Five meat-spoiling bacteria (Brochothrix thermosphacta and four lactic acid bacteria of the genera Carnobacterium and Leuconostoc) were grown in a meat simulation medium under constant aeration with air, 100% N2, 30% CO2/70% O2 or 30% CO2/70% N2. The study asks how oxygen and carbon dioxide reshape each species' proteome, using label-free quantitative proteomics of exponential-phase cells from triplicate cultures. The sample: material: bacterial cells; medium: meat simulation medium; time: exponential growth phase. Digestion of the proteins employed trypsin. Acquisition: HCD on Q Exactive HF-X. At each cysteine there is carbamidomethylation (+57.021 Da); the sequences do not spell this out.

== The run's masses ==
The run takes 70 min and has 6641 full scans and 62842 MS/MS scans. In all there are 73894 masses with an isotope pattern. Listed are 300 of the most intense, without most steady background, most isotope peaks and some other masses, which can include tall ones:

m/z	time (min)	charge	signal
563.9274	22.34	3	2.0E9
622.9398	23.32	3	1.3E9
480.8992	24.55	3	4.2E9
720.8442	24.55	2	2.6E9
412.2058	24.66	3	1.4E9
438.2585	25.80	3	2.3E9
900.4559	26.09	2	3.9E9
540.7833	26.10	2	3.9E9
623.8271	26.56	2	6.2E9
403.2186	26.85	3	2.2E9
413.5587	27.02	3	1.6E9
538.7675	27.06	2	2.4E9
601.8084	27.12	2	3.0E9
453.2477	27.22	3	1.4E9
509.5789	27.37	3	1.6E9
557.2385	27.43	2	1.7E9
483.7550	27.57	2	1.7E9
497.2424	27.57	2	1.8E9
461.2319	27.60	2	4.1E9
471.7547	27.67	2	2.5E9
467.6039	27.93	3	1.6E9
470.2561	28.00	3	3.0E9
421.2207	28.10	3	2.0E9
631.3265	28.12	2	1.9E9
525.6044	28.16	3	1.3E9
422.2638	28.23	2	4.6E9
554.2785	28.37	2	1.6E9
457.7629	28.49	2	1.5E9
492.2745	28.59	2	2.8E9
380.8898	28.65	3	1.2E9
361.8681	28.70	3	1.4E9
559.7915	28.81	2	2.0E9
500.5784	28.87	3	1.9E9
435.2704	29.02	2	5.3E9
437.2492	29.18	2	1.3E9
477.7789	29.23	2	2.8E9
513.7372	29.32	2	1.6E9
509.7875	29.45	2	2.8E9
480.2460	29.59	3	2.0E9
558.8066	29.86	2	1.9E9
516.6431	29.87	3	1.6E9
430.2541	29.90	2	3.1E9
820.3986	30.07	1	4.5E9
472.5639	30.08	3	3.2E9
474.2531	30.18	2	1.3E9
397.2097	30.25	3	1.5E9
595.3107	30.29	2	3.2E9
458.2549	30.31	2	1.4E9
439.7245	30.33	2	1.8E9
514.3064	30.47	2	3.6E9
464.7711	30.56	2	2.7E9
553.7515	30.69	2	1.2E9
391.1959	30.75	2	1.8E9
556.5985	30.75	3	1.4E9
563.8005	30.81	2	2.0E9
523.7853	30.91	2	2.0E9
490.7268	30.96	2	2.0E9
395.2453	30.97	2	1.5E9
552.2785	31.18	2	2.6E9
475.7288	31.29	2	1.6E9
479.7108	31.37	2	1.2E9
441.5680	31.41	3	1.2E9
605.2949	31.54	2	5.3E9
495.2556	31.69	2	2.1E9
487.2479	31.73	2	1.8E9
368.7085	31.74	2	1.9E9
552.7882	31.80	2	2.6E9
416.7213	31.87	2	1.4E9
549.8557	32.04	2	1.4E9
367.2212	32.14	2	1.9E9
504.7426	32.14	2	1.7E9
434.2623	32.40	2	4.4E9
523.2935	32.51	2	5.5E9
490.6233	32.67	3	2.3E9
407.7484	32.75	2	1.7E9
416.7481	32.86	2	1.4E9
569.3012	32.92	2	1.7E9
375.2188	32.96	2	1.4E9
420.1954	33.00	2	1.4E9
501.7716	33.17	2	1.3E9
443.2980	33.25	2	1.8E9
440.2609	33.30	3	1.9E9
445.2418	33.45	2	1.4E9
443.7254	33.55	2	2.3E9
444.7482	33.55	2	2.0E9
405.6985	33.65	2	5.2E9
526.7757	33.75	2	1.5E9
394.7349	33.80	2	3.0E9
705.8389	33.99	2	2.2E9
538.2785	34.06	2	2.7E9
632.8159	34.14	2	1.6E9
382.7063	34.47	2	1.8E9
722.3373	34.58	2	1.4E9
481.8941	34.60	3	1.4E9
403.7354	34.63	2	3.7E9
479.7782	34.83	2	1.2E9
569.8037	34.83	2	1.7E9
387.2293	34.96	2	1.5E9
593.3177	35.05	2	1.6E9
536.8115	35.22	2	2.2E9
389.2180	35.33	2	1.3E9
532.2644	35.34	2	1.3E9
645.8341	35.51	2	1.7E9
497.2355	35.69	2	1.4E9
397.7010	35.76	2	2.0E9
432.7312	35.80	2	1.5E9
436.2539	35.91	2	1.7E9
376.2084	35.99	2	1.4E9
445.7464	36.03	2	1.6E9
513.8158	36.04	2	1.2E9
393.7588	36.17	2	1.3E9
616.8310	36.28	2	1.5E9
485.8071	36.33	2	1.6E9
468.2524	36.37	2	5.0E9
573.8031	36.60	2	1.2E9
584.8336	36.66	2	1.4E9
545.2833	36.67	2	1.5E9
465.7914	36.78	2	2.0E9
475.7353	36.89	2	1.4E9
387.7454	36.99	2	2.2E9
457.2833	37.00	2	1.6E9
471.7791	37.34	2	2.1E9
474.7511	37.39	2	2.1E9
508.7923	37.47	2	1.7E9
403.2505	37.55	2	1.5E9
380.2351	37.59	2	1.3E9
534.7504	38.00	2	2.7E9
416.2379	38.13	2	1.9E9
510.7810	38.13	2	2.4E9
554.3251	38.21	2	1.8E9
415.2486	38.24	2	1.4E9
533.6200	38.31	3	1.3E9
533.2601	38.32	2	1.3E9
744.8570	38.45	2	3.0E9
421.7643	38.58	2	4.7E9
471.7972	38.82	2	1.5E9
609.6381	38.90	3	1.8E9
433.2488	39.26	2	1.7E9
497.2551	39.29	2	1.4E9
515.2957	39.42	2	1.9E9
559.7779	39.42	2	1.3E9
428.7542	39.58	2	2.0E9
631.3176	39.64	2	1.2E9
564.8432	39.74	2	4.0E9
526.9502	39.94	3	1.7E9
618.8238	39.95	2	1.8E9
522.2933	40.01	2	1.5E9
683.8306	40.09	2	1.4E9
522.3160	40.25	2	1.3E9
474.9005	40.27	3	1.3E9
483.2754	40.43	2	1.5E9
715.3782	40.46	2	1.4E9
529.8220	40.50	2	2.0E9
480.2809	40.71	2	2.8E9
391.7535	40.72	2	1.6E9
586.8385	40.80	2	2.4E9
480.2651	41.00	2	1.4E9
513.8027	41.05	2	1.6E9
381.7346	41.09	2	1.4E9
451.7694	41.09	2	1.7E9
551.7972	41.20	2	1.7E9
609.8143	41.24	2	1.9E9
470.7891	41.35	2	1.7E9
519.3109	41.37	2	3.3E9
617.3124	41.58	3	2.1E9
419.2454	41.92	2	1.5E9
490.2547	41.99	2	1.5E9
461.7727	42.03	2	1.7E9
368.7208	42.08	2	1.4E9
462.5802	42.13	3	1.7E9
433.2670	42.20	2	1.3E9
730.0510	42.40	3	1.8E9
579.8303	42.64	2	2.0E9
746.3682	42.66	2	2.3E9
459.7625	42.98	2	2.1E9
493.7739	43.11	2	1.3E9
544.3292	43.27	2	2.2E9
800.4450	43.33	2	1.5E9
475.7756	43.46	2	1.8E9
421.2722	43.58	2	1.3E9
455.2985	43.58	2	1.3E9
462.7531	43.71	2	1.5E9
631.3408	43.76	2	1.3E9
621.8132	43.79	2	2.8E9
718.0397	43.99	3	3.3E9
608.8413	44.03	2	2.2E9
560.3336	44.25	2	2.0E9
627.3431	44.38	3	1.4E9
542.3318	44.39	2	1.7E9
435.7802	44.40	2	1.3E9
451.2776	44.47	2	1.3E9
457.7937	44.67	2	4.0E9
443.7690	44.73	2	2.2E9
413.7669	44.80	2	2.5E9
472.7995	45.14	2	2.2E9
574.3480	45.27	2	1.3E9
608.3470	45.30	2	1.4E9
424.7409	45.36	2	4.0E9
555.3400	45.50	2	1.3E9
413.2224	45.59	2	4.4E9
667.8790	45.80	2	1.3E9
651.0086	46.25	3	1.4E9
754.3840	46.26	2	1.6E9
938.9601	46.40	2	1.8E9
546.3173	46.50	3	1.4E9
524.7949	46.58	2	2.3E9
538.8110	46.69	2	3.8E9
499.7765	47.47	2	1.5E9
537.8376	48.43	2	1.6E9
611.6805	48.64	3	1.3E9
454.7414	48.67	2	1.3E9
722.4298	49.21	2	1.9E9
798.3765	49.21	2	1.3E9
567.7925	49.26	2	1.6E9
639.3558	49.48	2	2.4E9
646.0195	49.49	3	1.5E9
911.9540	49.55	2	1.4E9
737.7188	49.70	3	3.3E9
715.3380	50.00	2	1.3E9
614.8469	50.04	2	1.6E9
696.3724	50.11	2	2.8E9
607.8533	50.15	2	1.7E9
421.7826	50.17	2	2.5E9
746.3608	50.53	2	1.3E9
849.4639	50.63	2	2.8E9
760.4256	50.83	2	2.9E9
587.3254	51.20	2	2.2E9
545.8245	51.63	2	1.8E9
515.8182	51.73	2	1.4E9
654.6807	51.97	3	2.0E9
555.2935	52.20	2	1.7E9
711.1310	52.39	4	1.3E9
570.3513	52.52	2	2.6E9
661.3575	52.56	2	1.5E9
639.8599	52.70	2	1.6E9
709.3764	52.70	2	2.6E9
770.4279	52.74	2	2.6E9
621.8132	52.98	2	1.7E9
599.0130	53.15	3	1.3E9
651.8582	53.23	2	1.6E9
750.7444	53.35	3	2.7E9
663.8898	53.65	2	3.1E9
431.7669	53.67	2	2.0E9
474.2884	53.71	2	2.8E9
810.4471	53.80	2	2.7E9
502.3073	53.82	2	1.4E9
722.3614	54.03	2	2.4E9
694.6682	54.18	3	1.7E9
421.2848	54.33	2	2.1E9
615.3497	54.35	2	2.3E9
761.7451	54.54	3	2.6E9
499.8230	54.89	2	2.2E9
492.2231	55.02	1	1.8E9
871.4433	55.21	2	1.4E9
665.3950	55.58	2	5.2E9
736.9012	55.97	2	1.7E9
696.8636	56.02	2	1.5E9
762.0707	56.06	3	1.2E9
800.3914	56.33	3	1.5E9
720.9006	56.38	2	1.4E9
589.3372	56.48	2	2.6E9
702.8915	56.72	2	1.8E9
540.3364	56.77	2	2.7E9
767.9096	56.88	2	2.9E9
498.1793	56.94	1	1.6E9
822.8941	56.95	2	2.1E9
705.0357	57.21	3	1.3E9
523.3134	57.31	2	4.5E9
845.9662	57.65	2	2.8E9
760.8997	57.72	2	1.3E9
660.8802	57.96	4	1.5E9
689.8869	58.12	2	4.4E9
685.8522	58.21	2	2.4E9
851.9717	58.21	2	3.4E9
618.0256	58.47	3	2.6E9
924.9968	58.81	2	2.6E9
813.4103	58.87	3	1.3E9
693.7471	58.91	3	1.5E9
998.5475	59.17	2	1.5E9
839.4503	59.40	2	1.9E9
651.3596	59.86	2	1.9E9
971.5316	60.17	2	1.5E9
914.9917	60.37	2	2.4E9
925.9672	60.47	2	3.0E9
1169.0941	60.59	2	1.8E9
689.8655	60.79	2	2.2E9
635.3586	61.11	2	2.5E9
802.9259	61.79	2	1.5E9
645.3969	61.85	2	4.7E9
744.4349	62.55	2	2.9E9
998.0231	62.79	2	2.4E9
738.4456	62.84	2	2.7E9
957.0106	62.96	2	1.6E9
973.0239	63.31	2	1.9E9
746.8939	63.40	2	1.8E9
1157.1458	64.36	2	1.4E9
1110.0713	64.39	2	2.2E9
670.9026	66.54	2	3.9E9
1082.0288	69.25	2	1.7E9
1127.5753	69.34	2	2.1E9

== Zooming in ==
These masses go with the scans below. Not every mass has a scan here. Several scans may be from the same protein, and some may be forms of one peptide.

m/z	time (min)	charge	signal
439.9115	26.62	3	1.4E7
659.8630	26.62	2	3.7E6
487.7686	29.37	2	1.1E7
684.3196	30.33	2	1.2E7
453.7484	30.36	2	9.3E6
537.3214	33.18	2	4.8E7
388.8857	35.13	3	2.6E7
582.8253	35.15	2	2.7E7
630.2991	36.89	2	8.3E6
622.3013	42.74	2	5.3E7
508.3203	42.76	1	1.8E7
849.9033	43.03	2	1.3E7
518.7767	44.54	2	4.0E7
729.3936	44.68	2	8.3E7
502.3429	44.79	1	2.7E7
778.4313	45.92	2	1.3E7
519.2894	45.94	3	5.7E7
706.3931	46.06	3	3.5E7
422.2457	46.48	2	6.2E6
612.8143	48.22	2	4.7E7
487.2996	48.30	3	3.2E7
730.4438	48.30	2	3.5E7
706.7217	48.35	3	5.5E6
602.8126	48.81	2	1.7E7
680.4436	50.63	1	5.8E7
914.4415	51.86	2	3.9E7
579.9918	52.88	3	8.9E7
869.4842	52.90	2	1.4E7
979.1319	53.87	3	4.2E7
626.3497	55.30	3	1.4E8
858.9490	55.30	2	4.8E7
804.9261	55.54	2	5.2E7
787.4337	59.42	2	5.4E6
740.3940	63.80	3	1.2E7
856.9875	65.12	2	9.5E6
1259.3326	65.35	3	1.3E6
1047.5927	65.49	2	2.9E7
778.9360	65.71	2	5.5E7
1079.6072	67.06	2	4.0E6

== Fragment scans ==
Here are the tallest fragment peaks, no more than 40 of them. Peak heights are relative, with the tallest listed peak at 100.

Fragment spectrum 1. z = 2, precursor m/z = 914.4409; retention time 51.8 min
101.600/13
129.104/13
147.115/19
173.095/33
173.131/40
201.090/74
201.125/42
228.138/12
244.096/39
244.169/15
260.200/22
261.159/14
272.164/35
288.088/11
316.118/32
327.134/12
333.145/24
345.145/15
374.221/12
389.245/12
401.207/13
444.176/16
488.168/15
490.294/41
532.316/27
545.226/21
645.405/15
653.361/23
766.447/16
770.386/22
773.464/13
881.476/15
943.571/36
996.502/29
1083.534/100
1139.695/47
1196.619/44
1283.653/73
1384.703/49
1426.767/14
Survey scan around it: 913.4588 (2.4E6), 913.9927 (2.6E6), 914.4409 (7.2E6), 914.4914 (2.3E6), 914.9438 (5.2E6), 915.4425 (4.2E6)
Fragment annotation:
ion	m/z
y9	1083.534
b2	201.090
y11	1283.653
y12	1384.703
y10	1196.619
internal SL	201.125
y4	490.294
internal SL-CO	173.131
internal DQ	244.096
a2	173.095
b3	316.118
y8	996.502
y5	653.361
y2	260.200
b5	545.226
y1	147.115
y6	766.447
b4	444.176
y7	881.476
internal DQT	345.145
y1-H2O	129.104
internal DQT-H2O	327.134
y3	389.245
Match: AEDQTSLSDDLYTELK
Confidence: 0.99
Protein: Proline--tRNA ligase (proS, A0AAW9JR97)

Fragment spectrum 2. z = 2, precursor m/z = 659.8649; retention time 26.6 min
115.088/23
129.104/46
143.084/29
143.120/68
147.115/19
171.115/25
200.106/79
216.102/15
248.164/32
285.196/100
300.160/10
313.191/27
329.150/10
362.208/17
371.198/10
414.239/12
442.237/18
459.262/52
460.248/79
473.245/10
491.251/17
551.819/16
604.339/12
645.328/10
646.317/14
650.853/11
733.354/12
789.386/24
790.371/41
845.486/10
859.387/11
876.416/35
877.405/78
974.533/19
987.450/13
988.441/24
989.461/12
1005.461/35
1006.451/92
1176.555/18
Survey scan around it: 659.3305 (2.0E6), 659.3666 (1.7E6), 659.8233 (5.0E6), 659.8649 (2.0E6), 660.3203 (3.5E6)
Fragment annotation:
ion	m/z
y1-H2O	129.104
y8	974.533
y1	147.115
y3	362.208
y4	491.251
y9^2+	551.819
b2	216.102
b7^2+	414.239
y5	604.339
precursor-NH3^2+	650.853
b4	473.245
y7	845.486
Match: TNKEQLIESQK with an M+1 precursor
Confidence: 0.90
Protein: Tyrosine-protein kinase CpsD (RAK27_08225, A0AAW9K4L9)

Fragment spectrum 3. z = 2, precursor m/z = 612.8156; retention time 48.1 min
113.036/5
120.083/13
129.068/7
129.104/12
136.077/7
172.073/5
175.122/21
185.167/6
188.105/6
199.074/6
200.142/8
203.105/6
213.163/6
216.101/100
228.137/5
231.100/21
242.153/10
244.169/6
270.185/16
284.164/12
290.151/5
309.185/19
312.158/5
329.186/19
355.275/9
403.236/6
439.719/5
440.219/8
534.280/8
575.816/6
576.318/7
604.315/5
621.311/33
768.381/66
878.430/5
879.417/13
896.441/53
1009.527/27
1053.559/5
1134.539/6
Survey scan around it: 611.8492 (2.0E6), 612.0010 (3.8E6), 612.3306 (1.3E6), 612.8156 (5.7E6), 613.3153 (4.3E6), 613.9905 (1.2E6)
Fragment annotation:
ion	m/z
b2	216.101
y6	768.381
y7	896.441
y5	621.311
y8	1009.527
y1	175.122
b3	329.186
Imm-F	120.083
y7-NH3	879.417
internal IQ	242.153
y4	534.280
internal NI-CO	200.142
b4-NH3	440.219
a5	576.318
a2	188.105
b2-NH3	199.074
y3	403.236
b3-NH3	312.158
y2	290.151
b5	604.315
internal NI	228.137
y7-H2O^2+	439.719
y7-H2O	878.430
Match: TNIQFSMIDR
Confidence: 0.99
Protein: Tyrosine-protein kinase CpsD (RAK27_08225, A0AAW9K4L9)

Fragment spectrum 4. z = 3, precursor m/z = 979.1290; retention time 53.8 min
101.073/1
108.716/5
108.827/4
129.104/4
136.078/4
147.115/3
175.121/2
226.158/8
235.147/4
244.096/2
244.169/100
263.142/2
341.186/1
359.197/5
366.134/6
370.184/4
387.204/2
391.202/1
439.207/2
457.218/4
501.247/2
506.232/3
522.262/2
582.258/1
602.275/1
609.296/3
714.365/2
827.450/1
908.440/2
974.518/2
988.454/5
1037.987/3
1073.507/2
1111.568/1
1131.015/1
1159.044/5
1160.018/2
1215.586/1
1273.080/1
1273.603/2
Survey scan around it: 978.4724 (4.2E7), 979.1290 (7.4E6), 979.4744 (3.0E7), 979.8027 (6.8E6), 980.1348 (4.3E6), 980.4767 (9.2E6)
Fragment annotation:
ion	m/z
y21^2+	1159.044
y17^2+	988.454
a2	235.147
Imm-Y	136.078
y18^2+	1037.987
b4	506.232
y19^2+	1073.507
y6	714.365
y16^2+	908.440
y1	175.121
y4	501.247
b2	263.142
b21-NH3^2+	1160.018
y8	974.518
y3	387.204
y7	827.450
y22^2+	1215.586
y9	1111.568
b3	391.202
Imm-Q	101.073
Match: YVQDLGNAVCGANEEGFHFINVNPDR
Confidence: 0.99
Protein: Proline--tRNA ligase (proS, A0AAW9JR97)

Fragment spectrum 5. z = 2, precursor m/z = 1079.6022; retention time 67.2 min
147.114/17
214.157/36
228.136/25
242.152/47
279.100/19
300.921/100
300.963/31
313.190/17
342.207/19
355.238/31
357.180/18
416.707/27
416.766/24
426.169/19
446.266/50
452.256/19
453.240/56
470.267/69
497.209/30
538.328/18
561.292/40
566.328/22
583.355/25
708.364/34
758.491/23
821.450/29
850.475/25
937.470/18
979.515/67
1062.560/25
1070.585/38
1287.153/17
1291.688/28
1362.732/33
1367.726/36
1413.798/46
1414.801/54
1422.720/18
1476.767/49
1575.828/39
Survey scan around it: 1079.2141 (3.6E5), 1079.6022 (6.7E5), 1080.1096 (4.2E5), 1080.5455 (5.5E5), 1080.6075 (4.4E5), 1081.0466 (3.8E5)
Fragment annotation:
ion	m/z
b4	470.267
y9	979.515
b4-NH3	453.240
y4	446.266
y14	1476.767
b2	242.152
y5	561.292
y15	1575.828
precursor-H2O^2+	1070.585
a2	214.157
y6	708.364
y13	1362.732
b3	355.238
y7	821.450
y12	1291.688
b8-NH3	850.475
b5	583.355
b5-NH3	566.328
b4-H2O	452.256
internal LLD	342.207
y1	147.114
internal NVV	313.190
Match: QLLDIVNANVVGTIFN(deam)GLEK
Confidence: 0.99
Protein: Tyrosine-protein kinase CpsD (RAK27_08225, A0AAW9K4L9)

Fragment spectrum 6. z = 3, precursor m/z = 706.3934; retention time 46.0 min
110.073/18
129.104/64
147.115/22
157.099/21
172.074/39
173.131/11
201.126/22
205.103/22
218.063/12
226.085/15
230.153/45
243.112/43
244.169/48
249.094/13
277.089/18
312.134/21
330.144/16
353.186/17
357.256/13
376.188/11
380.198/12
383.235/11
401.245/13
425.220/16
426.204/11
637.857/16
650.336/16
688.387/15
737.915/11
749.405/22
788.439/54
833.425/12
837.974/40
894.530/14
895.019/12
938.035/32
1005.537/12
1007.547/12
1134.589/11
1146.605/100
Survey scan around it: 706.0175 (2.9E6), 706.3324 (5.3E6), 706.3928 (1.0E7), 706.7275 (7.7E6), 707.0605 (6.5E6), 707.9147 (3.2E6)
Fragment annotation:
ion	m/z
y10	1146.605
y14^2+	788.439
internal TK	230.153
b3	243.112
y15^2+	837.974
b2	172.074
y17^2+	938.035
y6	749.405
internal SL	201.126
b4-H2O	312.134
b5-H2O	425.220
y11^2+	637.857
b4	330.144
y5	650.336
y12^2+	688.387
b3-NH3	226.085
internal SLVT	401.245
y13^2+	737.915
b5-NH3	426.204
internal SL-CO	173.131
Match: NGASLVTVTKPNSVVAEQFR
Confidence: 0.99
Protein: Tyrosine-protein kinase CpsD (RAK27_08225, A0AAW9K4L9)

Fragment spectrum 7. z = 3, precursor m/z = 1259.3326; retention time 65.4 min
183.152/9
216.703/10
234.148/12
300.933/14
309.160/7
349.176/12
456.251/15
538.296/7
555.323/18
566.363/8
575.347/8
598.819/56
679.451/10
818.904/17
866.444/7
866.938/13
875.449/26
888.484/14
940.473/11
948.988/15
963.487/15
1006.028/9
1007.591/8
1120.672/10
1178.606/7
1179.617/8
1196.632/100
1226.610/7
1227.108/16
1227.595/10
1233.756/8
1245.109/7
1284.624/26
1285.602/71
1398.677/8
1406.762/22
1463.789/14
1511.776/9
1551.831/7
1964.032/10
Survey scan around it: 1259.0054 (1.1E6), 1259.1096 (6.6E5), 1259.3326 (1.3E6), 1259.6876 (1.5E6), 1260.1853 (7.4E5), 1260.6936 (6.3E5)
Fragment annotation:
ion	m/z
y11	1196.632
y11^2+	598.819
b16^2+	875.449
y13	1406.762
b15^2+	818.904
b17^2+	948.988
y8	888.484
y14	1463.789
b16-NH3^2+	866.938
y3	349.176
y2	234.148
b17-NH3^2+	940.473
y11-NH3	1179.617
y5	575.347
b16-H2O^2+	866.444
internal PPN	309.160
b11	1178.606
Match: EVVLGDVVHETNTENLFILTSGPIPPNPSELLDSK with an M+2 precursor
Confidence: 0.90
Protein: Tyrosine-protein kinase CpsD (RAK27_08225, A0AAW9K4L9)

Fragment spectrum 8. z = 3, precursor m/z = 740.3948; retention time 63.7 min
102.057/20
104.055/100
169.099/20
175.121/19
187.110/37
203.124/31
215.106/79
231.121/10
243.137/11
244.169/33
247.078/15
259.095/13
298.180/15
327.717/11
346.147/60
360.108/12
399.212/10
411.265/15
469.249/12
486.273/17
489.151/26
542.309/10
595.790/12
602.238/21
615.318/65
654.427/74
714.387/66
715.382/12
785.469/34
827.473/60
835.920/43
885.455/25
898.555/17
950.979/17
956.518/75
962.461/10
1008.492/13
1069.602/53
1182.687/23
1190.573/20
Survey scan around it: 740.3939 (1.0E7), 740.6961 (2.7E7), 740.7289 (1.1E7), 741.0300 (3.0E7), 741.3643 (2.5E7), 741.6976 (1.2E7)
Fragment annotation:
ion	m/z
Imm-M	104.055
y6	654.427
y7	785.469
y2	244.169
a1	102.057
b10	1190.573
y8	898.555
internal PSL	298.180
internal PSLL	411.265
b2	259.095
b10^2+	595.790
y6^2+	327.717
b8	962.461
Match: EEFEKIDAVEMLMPSLLPK
Confidence: 0.90
Protein: Proline--tRNA ligase (proS, A0AAW9JR97)

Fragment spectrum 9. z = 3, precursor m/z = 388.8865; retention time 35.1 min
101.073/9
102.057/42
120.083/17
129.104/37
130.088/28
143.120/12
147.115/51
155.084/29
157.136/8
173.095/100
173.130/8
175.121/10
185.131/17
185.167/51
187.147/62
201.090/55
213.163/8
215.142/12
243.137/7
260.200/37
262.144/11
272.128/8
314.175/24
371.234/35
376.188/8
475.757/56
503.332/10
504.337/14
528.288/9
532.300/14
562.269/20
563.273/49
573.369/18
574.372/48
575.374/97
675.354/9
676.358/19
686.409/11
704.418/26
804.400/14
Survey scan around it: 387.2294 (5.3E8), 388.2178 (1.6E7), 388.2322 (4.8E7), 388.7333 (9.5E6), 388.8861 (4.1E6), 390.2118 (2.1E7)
Fragment annotation:
ion	m/z
a2	187.147
y7^2+	475.757
y1	147.115
y1-NH3	130.088
Imm-F	120.083
y8^2+	532.300
b2	215.142
Match: TIIREEFEK
Confidence: 0.90
Protein: Proline--tRNA ligase (proS, A0AAW9JR97)

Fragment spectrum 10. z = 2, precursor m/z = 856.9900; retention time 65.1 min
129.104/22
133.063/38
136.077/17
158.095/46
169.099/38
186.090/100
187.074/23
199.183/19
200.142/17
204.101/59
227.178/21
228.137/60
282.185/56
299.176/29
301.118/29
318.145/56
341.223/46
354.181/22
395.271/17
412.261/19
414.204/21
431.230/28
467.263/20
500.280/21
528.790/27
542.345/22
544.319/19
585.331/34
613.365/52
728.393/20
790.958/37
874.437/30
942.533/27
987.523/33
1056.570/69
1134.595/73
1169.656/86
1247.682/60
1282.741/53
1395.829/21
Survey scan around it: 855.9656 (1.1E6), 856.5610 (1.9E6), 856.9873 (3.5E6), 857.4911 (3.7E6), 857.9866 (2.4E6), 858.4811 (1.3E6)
Fragment annotation:
ion	m/z
b10	1169.656
b9	1056.570
internal LN	228.137
y2	204.101
y3	318.145
b11	1282.741
b5	613.365
internal LNI	341.223
y1	133.063
b14^2+	790.958
b10^2+	585.331
y3-NH3	301.118
internal LNA	299.176
y4	431.230
b8	942.533
b9^2+	528.790
y2-NH3	187.074
b12	1395.829
y4-NH3	414.204
b4	500.280
internal LI	227.178
b6	728.393
internal LLNA	412.261
internal LI-CO	199.183
y5	544.319
internal LN-CO	200.142
Match: KEELIDTLNILLNAN
Confidence: 0.99
Protein: Proline--tRNA ligase (proS, A0AAW9JR97)
Probable second peptide in the scan: NAPAIIFIDEIDAVGR, charge 2, m/z 857.47; its peaks: b2 186.090, b4 354.181, y8 874.437, y9 987.523, y10 1134.595, y11 1247.682

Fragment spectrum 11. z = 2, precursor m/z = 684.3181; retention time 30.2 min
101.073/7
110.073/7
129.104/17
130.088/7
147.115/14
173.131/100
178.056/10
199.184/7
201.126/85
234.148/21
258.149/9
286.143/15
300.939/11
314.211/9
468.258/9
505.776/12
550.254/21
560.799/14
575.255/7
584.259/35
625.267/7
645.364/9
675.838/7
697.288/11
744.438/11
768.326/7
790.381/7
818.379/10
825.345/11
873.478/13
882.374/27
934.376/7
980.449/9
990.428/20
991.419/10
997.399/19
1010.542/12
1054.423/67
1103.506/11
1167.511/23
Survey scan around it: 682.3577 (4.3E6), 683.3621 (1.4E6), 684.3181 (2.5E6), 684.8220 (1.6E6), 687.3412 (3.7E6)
Fragment annotation:
ion	m/z
a2	173.131
b2	201.126
y12	1054.423
y13^2+	584.259
y10	882.374
y13	1167.511
y6	550.254
y2	234.148
y12-CH4SO	990.428
y11	997.399
y1-H2O	129.104
internal IGD	286.143
y1	147.115
y7	697.288
y9	825.345
y13-CH4SO	1103.506
b9	818.379
b3	314.211
a9	790.381
y8	768.326
y13-H2O^2+	575.255
y1-NH3	130.088
Match: SIIGDGGAM(ox)GGSDSK
Confidence: 0.99
Protein: Proline--tRNA ligase (proS, A0AAW9JR97)

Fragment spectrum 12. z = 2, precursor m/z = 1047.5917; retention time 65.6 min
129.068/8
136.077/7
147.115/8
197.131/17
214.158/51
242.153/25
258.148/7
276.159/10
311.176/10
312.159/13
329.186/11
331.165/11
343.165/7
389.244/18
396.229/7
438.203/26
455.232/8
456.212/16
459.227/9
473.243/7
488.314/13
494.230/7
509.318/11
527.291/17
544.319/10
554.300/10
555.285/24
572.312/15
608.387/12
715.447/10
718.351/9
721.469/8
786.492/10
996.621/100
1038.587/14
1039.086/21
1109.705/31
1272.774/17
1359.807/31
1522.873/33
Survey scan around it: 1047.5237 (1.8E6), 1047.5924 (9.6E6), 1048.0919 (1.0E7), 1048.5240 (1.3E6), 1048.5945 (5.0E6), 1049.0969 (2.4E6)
Fragment annotation:
ion	m/z
y9	996.621
a2	214.158
y13	1522.873
y10	1109.705
y12	1359.807
b2	242.153
b6-NH3	555.285
precursor-NH3^2+	1039.086
y3	389.244
y11	1272.774
b5-NH3	456.212
b6	572.312
precursor-H2O^2+	1038.587
b3-NH3	312.159
y4	488.314
internal PLANLV	608.387
internal SSGV	331.165
b3	329.186
internal PLANL	509.318
b6-H2O	554.300
a6	544.319
y6	715.447
y2	276.159
b3-H2O	311.176
b7-NH3	718.351
y1	147.115
b5-H2O	455.232
Imm-Y	136.077
y2-H2O	258.148
b5	473.243
internal PLAN	396.229
Match: QISSGVYSYLPLANLVIEK
Confidence: 0.99
Protein: Proline--tRNA ligase (proS, A0AAW9JR97)

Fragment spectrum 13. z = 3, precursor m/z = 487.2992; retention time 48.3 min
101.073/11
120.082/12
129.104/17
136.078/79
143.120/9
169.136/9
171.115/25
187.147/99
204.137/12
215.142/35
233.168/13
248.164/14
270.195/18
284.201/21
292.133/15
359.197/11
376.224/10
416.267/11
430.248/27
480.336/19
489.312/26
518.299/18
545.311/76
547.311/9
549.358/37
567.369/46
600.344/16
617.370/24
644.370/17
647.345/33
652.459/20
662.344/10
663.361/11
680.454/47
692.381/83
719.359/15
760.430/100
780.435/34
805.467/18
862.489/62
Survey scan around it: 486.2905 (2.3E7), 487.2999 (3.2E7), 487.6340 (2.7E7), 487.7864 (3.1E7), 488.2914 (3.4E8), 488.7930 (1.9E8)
Fragment annotation:
ion	m/z
Imm-Y	136.078
b6	680.454
b5	567.369
b5-H2O	549.358
y6	780.435
y4	489.312
y5	617.370
a6	652.459
b4	480.336
b2	270.195
y1-H2O	129.104
y5-NH3	600.344
y2	248.164
y3-NH3	359.197
Imm-Q	101.073
y3	376.224
Match: RLPLSLYQIQTK
Confidence: 0.99
Protein: Proline--tRNA ligase (proS, A0AAW9JR97)

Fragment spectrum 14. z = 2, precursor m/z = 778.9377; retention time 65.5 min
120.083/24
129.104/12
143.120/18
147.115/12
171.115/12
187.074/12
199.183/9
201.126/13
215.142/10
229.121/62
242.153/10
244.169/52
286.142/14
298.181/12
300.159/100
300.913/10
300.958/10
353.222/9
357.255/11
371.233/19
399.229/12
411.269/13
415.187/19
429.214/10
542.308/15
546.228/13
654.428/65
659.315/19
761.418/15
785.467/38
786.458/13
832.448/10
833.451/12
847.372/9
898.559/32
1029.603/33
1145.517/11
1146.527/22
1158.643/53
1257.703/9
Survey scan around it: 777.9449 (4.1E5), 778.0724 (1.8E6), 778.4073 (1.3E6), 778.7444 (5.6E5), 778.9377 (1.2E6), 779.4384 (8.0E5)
Relative to scan 8, the neutral mass is about 662.30 Da lighter. Recurring here: that scan's y2, y6, y7 and y8. Moved by the same mass: scan 8's b8 to 300.159 (b3 here).
Fragment annotation:
ion	m/z
b3	300.159
y6	654.428
b2	229.121
y10	1158.643
y2	244.169
y7	785.467
y9	1029.603
y8	898.559
b6	659.315
internal DAVE	415.187
a4	371.233
internal AV-CO	143.120
internal DAV	286.142
internal PSLL	411.269
a2	201.126
internal AV	171.115
y1-H2O	129.104
internal DA	187.074
b4	399.229
internal PSL	298.181
y1	147.115
y3	357.255
y11	1257.703
Match: IDAVEMLMPSLLPK
Confidence: 0.99
Protein: Proline--tRNA ligase (proS, A0AAW9JR97)

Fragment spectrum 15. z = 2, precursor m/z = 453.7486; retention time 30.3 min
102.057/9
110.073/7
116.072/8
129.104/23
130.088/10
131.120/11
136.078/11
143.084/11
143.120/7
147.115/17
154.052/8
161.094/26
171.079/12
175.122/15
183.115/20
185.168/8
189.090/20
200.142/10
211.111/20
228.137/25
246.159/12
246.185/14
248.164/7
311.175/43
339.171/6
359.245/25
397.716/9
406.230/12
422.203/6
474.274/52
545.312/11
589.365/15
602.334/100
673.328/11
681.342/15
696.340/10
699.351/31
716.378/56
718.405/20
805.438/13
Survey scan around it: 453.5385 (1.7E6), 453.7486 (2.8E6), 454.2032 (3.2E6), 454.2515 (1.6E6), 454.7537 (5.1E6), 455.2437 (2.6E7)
Fragment annotation:
ion	m/z
a2	161.094
y1-H2O	129.104
y6	718.405
b2	189.090
y1	147.115
y5	589.365
y2	246.185
y7	805.438
b2-H2O	171.079
y1-NH3	130.088
Imm-E	102.057
Match: TSETIEVK
Confidence: 0.99
Protein: Proline--tRNA ligase (proS, A0AAW9JR97)

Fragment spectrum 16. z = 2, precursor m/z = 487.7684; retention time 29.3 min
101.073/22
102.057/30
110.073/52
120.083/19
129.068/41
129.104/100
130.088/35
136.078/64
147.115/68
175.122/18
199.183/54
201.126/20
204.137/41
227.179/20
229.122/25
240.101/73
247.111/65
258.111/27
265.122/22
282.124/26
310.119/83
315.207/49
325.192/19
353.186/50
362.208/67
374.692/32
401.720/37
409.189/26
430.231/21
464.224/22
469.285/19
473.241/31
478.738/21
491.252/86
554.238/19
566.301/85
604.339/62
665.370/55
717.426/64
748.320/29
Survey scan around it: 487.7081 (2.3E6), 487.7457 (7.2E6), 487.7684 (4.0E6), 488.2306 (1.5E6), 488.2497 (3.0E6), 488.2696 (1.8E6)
Fragment annotation:
ion	m/z
y1-H2O	129.104
y4	491.252
b2-H2O	240.101
y1	147.115
y3	362.208
y6	717.426
y5	604.339
b3-H2O	353.186
y1-NH3	130.088
y4-H2O	473.241
a1	102.057
b2	258.111
Imm-Q	101.073
Match: EQLIESQK
Confidence: 0.99
Protein: Tyrosine-protein kinase CpsD (RAK27_08225, A0AAW9K4L9)

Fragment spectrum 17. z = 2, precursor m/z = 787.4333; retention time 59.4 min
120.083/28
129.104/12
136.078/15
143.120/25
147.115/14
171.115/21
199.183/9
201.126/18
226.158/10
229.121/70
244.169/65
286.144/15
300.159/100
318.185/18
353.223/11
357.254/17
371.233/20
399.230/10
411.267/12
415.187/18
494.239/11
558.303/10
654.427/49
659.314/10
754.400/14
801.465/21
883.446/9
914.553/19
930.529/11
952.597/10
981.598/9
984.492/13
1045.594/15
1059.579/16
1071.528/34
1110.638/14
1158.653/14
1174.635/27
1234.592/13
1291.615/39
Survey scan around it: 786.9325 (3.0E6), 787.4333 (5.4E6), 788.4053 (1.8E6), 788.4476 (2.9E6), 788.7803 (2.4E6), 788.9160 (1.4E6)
Fragment annotation:
ion	m/z
b3	300.159
b2	229.121
y2	244.169
y6	654.427
y10	1174.635
internal AV-CO	143.120
y7	801.465
internal AV	171.115
a4	371.233
y8	914.553
internal DAVE	415.187
a2	201.126
y3	357.254
y9	1045.594
internal DAV	286.144
y10-CH4SO	1110.638
y1	147.115
y1-H2O	129.104
internal PSLL	411.267
b4	399.230
b6	659.314
y2-H2O	226.158
y9-CH4SO	981.598
Match: IDAVEMLM(ox)PSLLPK with an M+1 precursor
Confidence: 0.99
Protein: Proline--tRNA ligase (proS, A0AAW9JR97)

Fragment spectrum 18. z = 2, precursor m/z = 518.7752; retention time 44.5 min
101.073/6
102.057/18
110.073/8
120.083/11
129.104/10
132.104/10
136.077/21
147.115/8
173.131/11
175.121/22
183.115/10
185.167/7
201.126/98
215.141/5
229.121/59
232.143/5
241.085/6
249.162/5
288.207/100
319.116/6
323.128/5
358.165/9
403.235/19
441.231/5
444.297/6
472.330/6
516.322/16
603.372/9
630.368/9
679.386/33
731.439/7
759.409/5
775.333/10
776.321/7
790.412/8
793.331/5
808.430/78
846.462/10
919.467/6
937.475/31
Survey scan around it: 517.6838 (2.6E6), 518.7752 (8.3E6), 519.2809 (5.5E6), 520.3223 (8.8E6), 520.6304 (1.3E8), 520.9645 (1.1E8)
Fragment annotation:
ion	m/z
y2	288.207
a2	201.126
y6	808.430
b2	229.121
y5	679.386
y7	937.475
y1	175.121
Imm-Y	136.077
y3	403.235
Imm-E	102.057
y4	516.322
b3	358.165
y6-H2O	790.412
y7-H2O	919.467
Match: VEEYLDLR
Confidence: 0.99
Protein: Proline--tRNA ligase (proS, A0AAW9JR97)

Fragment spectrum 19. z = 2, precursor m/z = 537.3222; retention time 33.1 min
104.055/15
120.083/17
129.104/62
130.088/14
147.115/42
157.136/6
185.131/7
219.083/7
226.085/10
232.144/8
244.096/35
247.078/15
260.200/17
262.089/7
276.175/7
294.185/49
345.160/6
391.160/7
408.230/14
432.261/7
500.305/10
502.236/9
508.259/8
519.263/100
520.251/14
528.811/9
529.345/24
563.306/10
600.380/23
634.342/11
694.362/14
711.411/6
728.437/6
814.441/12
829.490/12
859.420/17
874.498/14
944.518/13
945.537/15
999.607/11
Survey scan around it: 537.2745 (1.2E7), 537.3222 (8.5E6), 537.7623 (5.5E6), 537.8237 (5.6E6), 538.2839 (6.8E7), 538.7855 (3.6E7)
Fragment annotation:
ion	m/z
y1-H2O	129.104
y1	147.115
y2	260.200
y9	945.537
y8	874.498
y1-NH3	130.088
b8	814.441
precursor-NH3^2+	528.811
Match: KASEGIVEIK
Confidence: 0.90
Protein: Proline--tRNA ligase (proS, A0AAW9JR97)
Probable second peptide in the scan: MDTQAPLTAK, charge 2, m/z 538.28; its peaks: b2 247.078, y5 529.345, y6 600.380, y7 728.437, y8 829.490, y9 944.518

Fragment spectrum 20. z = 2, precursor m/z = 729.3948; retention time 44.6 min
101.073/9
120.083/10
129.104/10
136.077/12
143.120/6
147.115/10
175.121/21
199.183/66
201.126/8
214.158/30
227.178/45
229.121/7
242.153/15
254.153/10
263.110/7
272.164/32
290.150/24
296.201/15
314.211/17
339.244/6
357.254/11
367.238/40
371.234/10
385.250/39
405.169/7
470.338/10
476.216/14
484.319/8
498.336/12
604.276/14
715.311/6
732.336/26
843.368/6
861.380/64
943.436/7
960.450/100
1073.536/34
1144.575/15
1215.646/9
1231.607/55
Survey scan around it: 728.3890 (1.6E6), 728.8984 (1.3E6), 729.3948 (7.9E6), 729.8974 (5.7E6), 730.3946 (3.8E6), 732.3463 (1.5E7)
Fragment annotation:
ion	m/z
y8	960.450
a2	199.183
y7	861.380
y11	1231.607
b2	227.178
b4-H2O	367.238
b4	385.250
y9	1073.536
internal LSA	272.164
y6	732.336
y2	290.150
y1	175.121
b3	314.211
y10	1144.575
b3-H2O	296.201
y5	604.276
y4	476.216
b5	498.336
a4	357.254
internal SAIV	371.234
internal LSA-H2O	254.153
a5	470.338
Imm-Q	101.073
internal LS	201.126
internal VE	229.121
y7-H2O	843.368
y6-NH3	715.311
Match: LLSAIVEQQADDR
Confidence: 0.99
Protein: Proline--tRNA ligase (proS, A0AAW9JR97)

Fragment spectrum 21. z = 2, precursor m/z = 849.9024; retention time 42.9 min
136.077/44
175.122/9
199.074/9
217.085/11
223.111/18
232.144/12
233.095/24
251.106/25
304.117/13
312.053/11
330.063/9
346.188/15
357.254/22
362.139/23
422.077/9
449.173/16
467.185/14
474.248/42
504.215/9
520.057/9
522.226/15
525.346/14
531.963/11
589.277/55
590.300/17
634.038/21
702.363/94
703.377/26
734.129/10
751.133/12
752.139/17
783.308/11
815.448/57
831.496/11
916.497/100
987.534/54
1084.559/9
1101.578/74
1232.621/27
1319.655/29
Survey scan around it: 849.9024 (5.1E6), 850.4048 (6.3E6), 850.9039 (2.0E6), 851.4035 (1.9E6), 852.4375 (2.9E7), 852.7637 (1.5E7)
Fragment annotation:
ion	m/z
y8	916.497
y6	702.363
y10	1101.578
y7	815.448
y5	589.277
y9	987.534
Imm-Y	136.077
y4	474.248
y12	1319.655
y11	1232.621
b2	251.106
b2-H2O	233.095
b3-H2O	362.139
a2	223.111
b4-H2O	449.173
y3	346.188
b4	467.185
internal SES	304.117
y2	232.144
internal SE	217.085
b7	783.308
y10-NH3	1084.559
internal SE-H2O	199.074
y1	175.122
Match: YSESMNATILDQNGR
Confidence: 0.99
Protein: Proline--tRNA ligase (proS, A0AAW9JR97)

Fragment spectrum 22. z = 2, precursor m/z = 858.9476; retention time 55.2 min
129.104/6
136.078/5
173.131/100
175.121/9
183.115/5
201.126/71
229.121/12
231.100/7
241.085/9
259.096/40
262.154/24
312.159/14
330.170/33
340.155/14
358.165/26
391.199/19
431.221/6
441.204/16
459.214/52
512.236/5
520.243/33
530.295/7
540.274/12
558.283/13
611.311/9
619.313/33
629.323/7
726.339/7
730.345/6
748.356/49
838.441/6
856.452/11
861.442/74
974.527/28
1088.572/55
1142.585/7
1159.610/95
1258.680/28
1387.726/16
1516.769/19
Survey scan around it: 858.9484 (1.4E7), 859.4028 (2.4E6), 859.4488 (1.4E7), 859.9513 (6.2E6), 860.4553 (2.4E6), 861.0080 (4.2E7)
Fragment annotation:
ion	m/z
a2	173.131
y10	1159.610
y7	861.442
b2	201.126
y9	1088.572
b4	459.214
y6	748.356
internal EE	259.096
b3	330.170
y4	520.243
y5	619.313
y11	1258.680
y8	974.527
internal VEE	358.165
y2	262.154
y13	1516.769
y3	391.199
y12	1387.726
b4-H2O	441.204
internal VEE-H2O	340.155
b3-H2O	312.159
b5	558.283
b5-H2O	540.274
internal VE	229.121
b8	856.452
b6-H2O	611.311
internal EE-H2O	241.085
y1	175.121
b7-NH3	726.339
y10-NH3	1142.585
b6	629.323
internal EE-CO	231.100
y6-H2O	730.345
y7^2+	431.221
b8-H2O	838.441
b2-H2O	183.115
Match: TVEEVANLLEVEESR
Confidence: 0.99
Protein: Proline--tRNA ligase (proS, A0AAW9JR97)

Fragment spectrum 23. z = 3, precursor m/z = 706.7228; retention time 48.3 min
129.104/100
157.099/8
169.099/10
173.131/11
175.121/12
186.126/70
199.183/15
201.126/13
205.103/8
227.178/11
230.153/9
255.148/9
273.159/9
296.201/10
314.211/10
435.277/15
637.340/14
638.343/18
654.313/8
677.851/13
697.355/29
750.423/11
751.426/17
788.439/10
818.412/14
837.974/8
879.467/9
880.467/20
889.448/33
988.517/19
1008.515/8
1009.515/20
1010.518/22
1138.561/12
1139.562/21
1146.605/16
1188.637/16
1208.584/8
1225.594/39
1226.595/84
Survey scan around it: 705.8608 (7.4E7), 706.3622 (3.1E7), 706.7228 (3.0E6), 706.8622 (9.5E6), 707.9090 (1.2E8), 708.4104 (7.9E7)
Fragment annotation:
ion	m/z
y10	1146.605
y1	175.121
y14^2+	788.439
y15^2+	837.974
Match: N(deam)GASLVTVTKPNSVVAEQFR
Confidence: 0.30
Protein: Tyrosine-protein kinase CpsD (RAK27_08225, A0AAW9K4L9), if the peptide is right

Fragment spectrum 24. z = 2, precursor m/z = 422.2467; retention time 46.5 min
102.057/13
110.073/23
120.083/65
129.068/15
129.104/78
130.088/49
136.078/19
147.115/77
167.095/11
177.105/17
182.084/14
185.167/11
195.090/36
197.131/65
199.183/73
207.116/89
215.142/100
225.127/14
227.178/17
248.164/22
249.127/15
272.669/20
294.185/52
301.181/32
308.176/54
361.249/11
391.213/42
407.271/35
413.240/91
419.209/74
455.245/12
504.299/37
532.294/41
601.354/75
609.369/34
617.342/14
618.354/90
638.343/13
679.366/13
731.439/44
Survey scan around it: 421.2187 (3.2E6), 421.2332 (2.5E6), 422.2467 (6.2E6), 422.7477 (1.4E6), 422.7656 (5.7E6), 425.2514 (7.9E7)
Fragment annotation:
ion	m/z
a2	215.142
precursor-H2O^2+	413.240
y1-H2O	129.104
y1	147.115
y5	601.354
b4-H2O	419.209
Imm-F	120.083
internal IGH	308.176
y2	294.185
y1-NH3	130.088
b5-H2O	532.294
internal GH	195.090
y3	407.271
y5^2+	301.181
Imm-H	110.073
y4^2+	272.669
b2-H2O	225.127
a1	102.057
b6-H2O	679.366
internal GHIF	455.245
internal GH-CO	167.095
Match: EIGHIFK
Confidence: 0.99
Protein: Proline--tRNA ligase (proS, A0AAW9JR97)

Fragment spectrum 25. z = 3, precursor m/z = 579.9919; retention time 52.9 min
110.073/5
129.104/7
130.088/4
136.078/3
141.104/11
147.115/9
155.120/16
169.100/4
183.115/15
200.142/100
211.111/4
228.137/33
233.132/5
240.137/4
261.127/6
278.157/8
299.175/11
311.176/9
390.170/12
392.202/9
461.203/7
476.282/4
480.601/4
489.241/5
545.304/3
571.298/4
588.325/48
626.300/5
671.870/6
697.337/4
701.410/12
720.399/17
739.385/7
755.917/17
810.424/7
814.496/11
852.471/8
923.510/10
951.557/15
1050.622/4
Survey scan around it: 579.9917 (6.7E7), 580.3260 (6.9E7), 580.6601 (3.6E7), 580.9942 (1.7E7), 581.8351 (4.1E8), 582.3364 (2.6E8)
Fragment annotation:
ion	m/z
a2	200.142
y5	588.325
b2	228.137
y13^2+	755.917
y12^2+	720.399
y8	951.557
internal PYE	390.170
y6	701.410
internal AP-CO	141.104
b3	299.175
y7	814.496
internal PVN	311.176
y3	392.202
y1	147.115
y2	278.157
internal PYEVHL	739.385
y1-H2O	129.104
y11^2+	671.870
y2-NH3	261.127
internal PYEV	489.241
Imm-H	110.073
internal PYEVH	626.300
y12^3+	480.601
y9	1050.622
y8^2+	476.282
internal AP	169.100
b2-NH3	211.111
y1-NH3	130.088
y5-NH3	571.298
Imm-Y	136.078
Match: NIAPYEVHLIPVNMK
Confidence: 0.99
Protein: Proline--tRNA ligase (proS, A0AAW9JR97)

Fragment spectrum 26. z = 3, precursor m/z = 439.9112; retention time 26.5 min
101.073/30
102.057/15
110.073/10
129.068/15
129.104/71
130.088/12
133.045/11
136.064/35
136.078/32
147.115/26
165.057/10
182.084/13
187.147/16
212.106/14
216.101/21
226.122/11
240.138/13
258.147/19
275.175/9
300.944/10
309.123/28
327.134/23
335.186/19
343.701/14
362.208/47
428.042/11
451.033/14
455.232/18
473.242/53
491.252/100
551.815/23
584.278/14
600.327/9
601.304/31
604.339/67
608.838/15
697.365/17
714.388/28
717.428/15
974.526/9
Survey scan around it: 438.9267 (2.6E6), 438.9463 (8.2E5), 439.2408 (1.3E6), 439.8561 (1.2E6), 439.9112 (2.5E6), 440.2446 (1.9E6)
Compared with scan 16, this peptide measures about 343.19 Da heavier. The peaks in common include that scan's y1, y3, y4, y5 and y6. Shifted by that mass: scan 16's b2 to 601.304 (b5 here).
Fragment annotation:
ion	m/z
y4	491.252
y1-H2O	129.104
y5	604.339
b4	473.242
y3	362.208
b5	601.304
Imm-Q	101.073
b6	714.388
y1	147.115
y9^2+	551.815
b2	216.101
y2-NH3	258.147
b4-H2O	455.232
b6-NH3	697.365
y6	717.428
Imm-E	102.057
y10^2+	608.838
b5-NH3	584.278
y1-NH3	130.088
y10-NH3^2+	600.327
y2	275.175
y8	974.526
Match: TNKEQLIESQK
Confidence: 0.99
Protein: Tyrosine-protein kinase CpsD (RAK27_08225, A0AAW9K4L9)

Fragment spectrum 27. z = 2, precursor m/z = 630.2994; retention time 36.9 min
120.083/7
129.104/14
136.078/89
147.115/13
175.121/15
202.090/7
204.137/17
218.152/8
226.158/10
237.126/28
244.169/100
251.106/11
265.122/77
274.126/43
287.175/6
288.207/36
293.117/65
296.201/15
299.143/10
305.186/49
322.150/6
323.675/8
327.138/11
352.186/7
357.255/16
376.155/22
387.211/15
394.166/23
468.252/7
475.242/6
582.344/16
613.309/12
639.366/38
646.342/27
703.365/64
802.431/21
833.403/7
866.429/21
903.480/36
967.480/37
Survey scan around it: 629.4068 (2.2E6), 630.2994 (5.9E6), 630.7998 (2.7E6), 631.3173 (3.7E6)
Fragment annotation:
ion	m/z
Imm-Y	136.078
a2	265.122
b2	293.117
y6	703.365
y6-CH4SO	639.366
y8	967.480
y8-CH4SO	903.480
y5	646.342
b3	394.166
b3-H2O	376.155
y7	866.429
y7-CH4SO	802.431
y5-CH4SO	582.344
y1	175.121
y5^2+	323.675
y6^2+	352.186
y8-H2O^2+	475.242
Match: YETYGPNLM(ox)R
Confidence: 0.99
Protein: Proline--tRNA ligase (proS, A0AAW9JR97)

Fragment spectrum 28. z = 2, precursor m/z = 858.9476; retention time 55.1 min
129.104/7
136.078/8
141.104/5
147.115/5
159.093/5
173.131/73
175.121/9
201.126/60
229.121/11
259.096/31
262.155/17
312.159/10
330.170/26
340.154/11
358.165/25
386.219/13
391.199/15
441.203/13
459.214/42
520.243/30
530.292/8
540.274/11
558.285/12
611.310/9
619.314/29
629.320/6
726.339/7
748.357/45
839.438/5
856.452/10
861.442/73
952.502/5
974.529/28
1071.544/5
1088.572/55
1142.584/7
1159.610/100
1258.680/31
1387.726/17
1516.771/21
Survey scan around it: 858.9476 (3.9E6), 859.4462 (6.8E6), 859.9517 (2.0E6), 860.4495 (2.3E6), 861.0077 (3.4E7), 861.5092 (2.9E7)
The same precursor as scan 22 and at about the same time. Shared peaks include scan 22's y6, y7, y8, y9, y10, y11, y12 and y13.
Fragment annotation:
ion	m/z
y10	1159.610
a2	173.131
y7	861.442
b2	201.126
y9	1088.572
y6	748.357
b4	459.214
internal EE	259.096
y11	1258.680
y4	520.243
y5	619.314
y8	974.529
b3	330.170
internal VEE	358.165
y13	1516.771
y12	1387.726
y2	262.155
y3	391.199
b4-H2O	441.203
b5	558.285
b5-H2O	540.274
internal VE	229.121
internal VEE-H2O	340.154
b3-H2O	312.159
b8	856.452
b6-H2O	611.310
y1	175.121
a5	530.292
y10-NH3	1142.584
b7-NH3	726.339
b6	629.320
b9-NH3	952.502
y9-NH3	1071.544
Match: TVEEVANLLEVEESR
Confidence: 0.99
Protein: Proline--tRNA ligase (proS, A0AAW9JR97)

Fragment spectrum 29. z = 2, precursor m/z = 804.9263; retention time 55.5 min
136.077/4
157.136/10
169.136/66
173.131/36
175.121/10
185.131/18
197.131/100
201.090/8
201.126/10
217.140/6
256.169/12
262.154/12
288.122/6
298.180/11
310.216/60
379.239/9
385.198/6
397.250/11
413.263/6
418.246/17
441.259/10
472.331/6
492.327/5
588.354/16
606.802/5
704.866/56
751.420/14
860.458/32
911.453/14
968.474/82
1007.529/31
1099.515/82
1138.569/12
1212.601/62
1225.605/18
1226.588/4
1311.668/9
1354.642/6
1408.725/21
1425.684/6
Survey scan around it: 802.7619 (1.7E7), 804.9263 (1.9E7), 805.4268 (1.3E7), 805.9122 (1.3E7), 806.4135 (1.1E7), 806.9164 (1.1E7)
Fragment annotation:
ion	m/z
internal PV	197.131
y10	1099.515
y9	968.474
internal PV-CO	169.136
y11	1212.601
internal IPV	310.216
y13^2+	704.866
a2	173.131
y13	1408.725
y4	418.246
y6	588.354
y7	751.420
y8	911.453
y2	262.154
b3	298.180
b4	397.250
internal PVIM	441.259
y1	175.121
b2	201.126
y12	1311.668
b4-H2O	379.239
b5-H2O	492.327
y11^2+	606.802
Imm-Y	136.077
Match: SIPVIMGCYGIGVSR
Confidence: 0.99
Protein: Proline--tRNA ligase (proS, A0AAW9JR97)

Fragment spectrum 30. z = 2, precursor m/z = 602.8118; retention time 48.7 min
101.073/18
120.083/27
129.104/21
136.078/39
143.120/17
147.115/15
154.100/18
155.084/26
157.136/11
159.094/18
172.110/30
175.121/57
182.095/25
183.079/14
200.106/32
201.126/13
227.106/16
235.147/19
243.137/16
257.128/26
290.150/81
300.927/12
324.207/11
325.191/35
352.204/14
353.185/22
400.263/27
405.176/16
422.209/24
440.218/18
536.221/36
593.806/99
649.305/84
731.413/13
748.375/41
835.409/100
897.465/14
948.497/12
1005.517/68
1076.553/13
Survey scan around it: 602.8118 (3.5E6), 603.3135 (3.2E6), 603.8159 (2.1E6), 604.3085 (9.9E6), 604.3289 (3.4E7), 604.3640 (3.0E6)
Fragment annotation:
ion	m/z
y7	835.409
precursor-H2O^2+	593.806
y5	649.305
y2	290.150
y9	1005.517
y1	175.121
y6	748.375
y4	536.221
b2	200.106
a2	172.110
b3	257.128
b2-H2O	182.095
b4-NH3	353.185
a1	101.073
b5-NH3	440.218
y3	405.176
b2-NH3	183.079
b9-H2O	897.465
b4-H2O	352.204
internal LS	201.126
y10	1076.553
y8	948.497
Match: QAGLSVLMDDR
Confidence: 0.99
Protein: Proline--tRNA ligase (proS, A0AAW9JR97)

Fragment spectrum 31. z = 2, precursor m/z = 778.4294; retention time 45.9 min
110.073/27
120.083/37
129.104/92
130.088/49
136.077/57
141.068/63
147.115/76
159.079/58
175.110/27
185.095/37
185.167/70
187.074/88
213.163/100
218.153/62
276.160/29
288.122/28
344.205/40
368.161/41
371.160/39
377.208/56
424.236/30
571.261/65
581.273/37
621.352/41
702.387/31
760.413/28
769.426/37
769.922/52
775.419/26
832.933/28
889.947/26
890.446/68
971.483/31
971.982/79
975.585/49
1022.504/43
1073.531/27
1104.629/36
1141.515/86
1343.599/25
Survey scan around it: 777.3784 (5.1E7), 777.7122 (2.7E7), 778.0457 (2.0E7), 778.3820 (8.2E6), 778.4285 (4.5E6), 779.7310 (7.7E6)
Fragment annotation:
ion	m/z
y1-H2O	129.104
y1	147.115
y3	377.208
precursor-NH3^2+	769.922
y9	975.585
y1-NH3	130.088
y11^2+	621.352
b5	581.273
precursor-H2O^2+	769.426
y10	1104.629
y2	276.160
Imm-H	110.073
Match: LSNHEGLTTLLTEK
Confidence: 0.90
Protein: Tyrosine-protein kinase CpsD (RAK27_08225, A0AAW9K4L9)

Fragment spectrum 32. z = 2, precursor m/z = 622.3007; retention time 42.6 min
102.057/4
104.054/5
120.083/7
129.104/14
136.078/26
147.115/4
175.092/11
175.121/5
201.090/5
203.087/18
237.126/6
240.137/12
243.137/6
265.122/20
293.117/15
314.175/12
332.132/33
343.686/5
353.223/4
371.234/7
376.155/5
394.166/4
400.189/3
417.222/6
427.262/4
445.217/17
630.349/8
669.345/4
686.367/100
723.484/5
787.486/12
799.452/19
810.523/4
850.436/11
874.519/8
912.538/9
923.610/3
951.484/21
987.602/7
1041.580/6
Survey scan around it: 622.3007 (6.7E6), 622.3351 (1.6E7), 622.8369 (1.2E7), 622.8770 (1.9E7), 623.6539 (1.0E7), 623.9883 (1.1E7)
Compared with scan 27, the neutral mass is about 16.00 Da lighter. The peaks in common include that scan's b2, b3 and y1. Shifted by that mass: that scan's y5 to 630.349, y7 to 850.436, y8 to 951.484.
Fragment annotation:
ion	m/z
Imm-Y	136.078
y8	951.484
a2	265.122
b2	293.117
y7	850.436
y5	630.349
y1	175.121
Imm-M	104.054
b3-H2O	376.155
b3	394.166
Imm-E	102.057
Match: YETYGPNLMR
Confidence: 0.90
Protein: Proline--tRNA ligase (proS, A0AAW9JR97)
Probable second peptide in the scan: MAELLPTQANR, charge 2, m/z 622.33; its peaks: b2 203.087, b3 332.132, b4 445.217, y6 686.367, y7 799.452, y8 912.538, y9 1041.580

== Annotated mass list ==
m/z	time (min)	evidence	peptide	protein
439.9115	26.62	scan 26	TNKEQLIESQK	Tyrosine-protein kinase CpsD (A0AAW9K4L9)
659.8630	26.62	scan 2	TNKEQLIESQK with an M+1 precursor	Tyrosine-protein kinase CpsD (A0AAW9K4L9)
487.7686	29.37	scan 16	EQLIESQK	Tyrosine-protein kinase CpsD (A0AAW9K4L9)
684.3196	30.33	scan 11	SIIGDGGAM(ox)GGSDSK	proS
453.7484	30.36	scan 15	TSETIEVK	proS
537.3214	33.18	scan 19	KASEGIVEIK	proS
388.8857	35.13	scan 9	TIIREEFEK	proS
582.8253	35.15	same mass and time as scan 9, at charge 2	TIIREEFEK	proS
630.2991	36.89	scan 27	YETYGPNLM(ox)R	proS
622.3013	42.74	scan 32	YETYGPNLMR	proS
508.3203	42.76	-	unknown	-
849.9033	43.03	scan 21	YSESMNATILDQNGR	proS
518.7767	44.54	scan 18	VEEYLDLR	proS
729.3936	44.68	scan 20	LLSAIVEQQADDR	proS
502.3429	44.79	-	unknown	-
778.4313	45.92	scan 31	LSNHEGLTTLLTEK	Tyrosine-protein kinase CpsD (A0AAW9K4L9)
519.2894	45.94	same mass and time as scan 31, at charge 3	LSNHEGLTTLLTEK	Tyrosine-protein kinase CpsD (A0AAW9K4L9)
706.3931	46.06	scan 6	NGASLVTVTKPNSVVAEQFR	Tyrosine-protein kinase CpsD (A0AAW9K4L9)
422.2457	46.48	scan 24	EIGHIFK	proS
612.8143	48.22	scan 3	TNIQFSMIDR	Tyrosine-protein kinase CpsD (A0AAW9K4L9)
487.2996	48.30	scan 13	RLPLSLYQIQTK	proS
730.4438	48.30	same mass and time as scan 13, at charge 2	RLPLSLYQIQTK	proS
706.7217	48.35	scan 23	N(deam)GASLVTVTKPNSVVAEQFR (only a guess)	Tyrosine-protein kinase CpsD (A0AAW9K4L9), if the peptide is right
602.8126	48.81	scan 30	QAGLSVLMDDR	proS
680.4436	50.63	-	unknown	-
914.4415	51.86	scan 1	AEDQTSLSDDLYTELK	proS
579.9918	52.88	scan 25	NIAPYEVHLIPVNMK	proS
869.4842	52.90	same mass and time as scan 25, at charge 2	NIAPYEVHLIPVNMK	proS
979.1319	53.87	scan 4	YVQDLGNAVCGANEEGFHFINVNPDR	proS
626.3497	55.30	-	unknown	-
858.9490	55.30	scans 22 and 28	TVEEVANLLEVEESR	proS
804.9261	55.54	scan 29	SIPVIMGCYGIGVSR	proS
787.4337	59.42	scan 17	IDAVEMLM(ox)PSLLPK with an M+1 precursor	proS
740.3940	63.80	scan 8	EEFEKIDAVEMLMPSLLPK	proS
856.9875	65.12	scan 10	KEELIDTLNILLNAN	proS
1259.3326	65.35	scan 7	EVVLGDVVHETNTENLFILTSGPIPPNPSELLDSK with an M+2 precursor	Tyrosine-protein kinase CpsD (A0AAW9K4L9)
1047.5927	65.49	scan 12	QISSGVYSYLPLANLVIEK	proS
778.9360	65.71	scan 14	IDAVEMLMPSLLPK	proS
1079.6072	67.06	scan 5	QLLDIVNANVVGTIFN(deam)GLEK	Tyrosine-protein kinase CpsD (A0AAW9K4L9)

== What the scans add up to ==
- Scans 1, 4, 8, 9, 10, 11, 12, 13, 14, 15, 17, 18, 19, 20, 21, 22, 24, 25, 27, 28, 29, 30 and 32: 20 peptides of Proline--tRNA ligase (proS, A0AAW9JR97). These scans cover residues 34-52, 55-77, 86-95, 127-138, 194-208, 262-276, 349-374, 378-385, 407-413, 418-460, 467-508, 533-542 and 546-568 of its 568 residues.
- Scans 2, 3, 5, 6, 7, 16, 26 and 31: 7 peptides of Tyrosine-protein kinase CpsD (RAK27_08225, A0AAW9K4L9). These scans cover residues 6-36, 40-49, 101-149 and 207-226 of its 241 residues. Scan 23 may belong here too.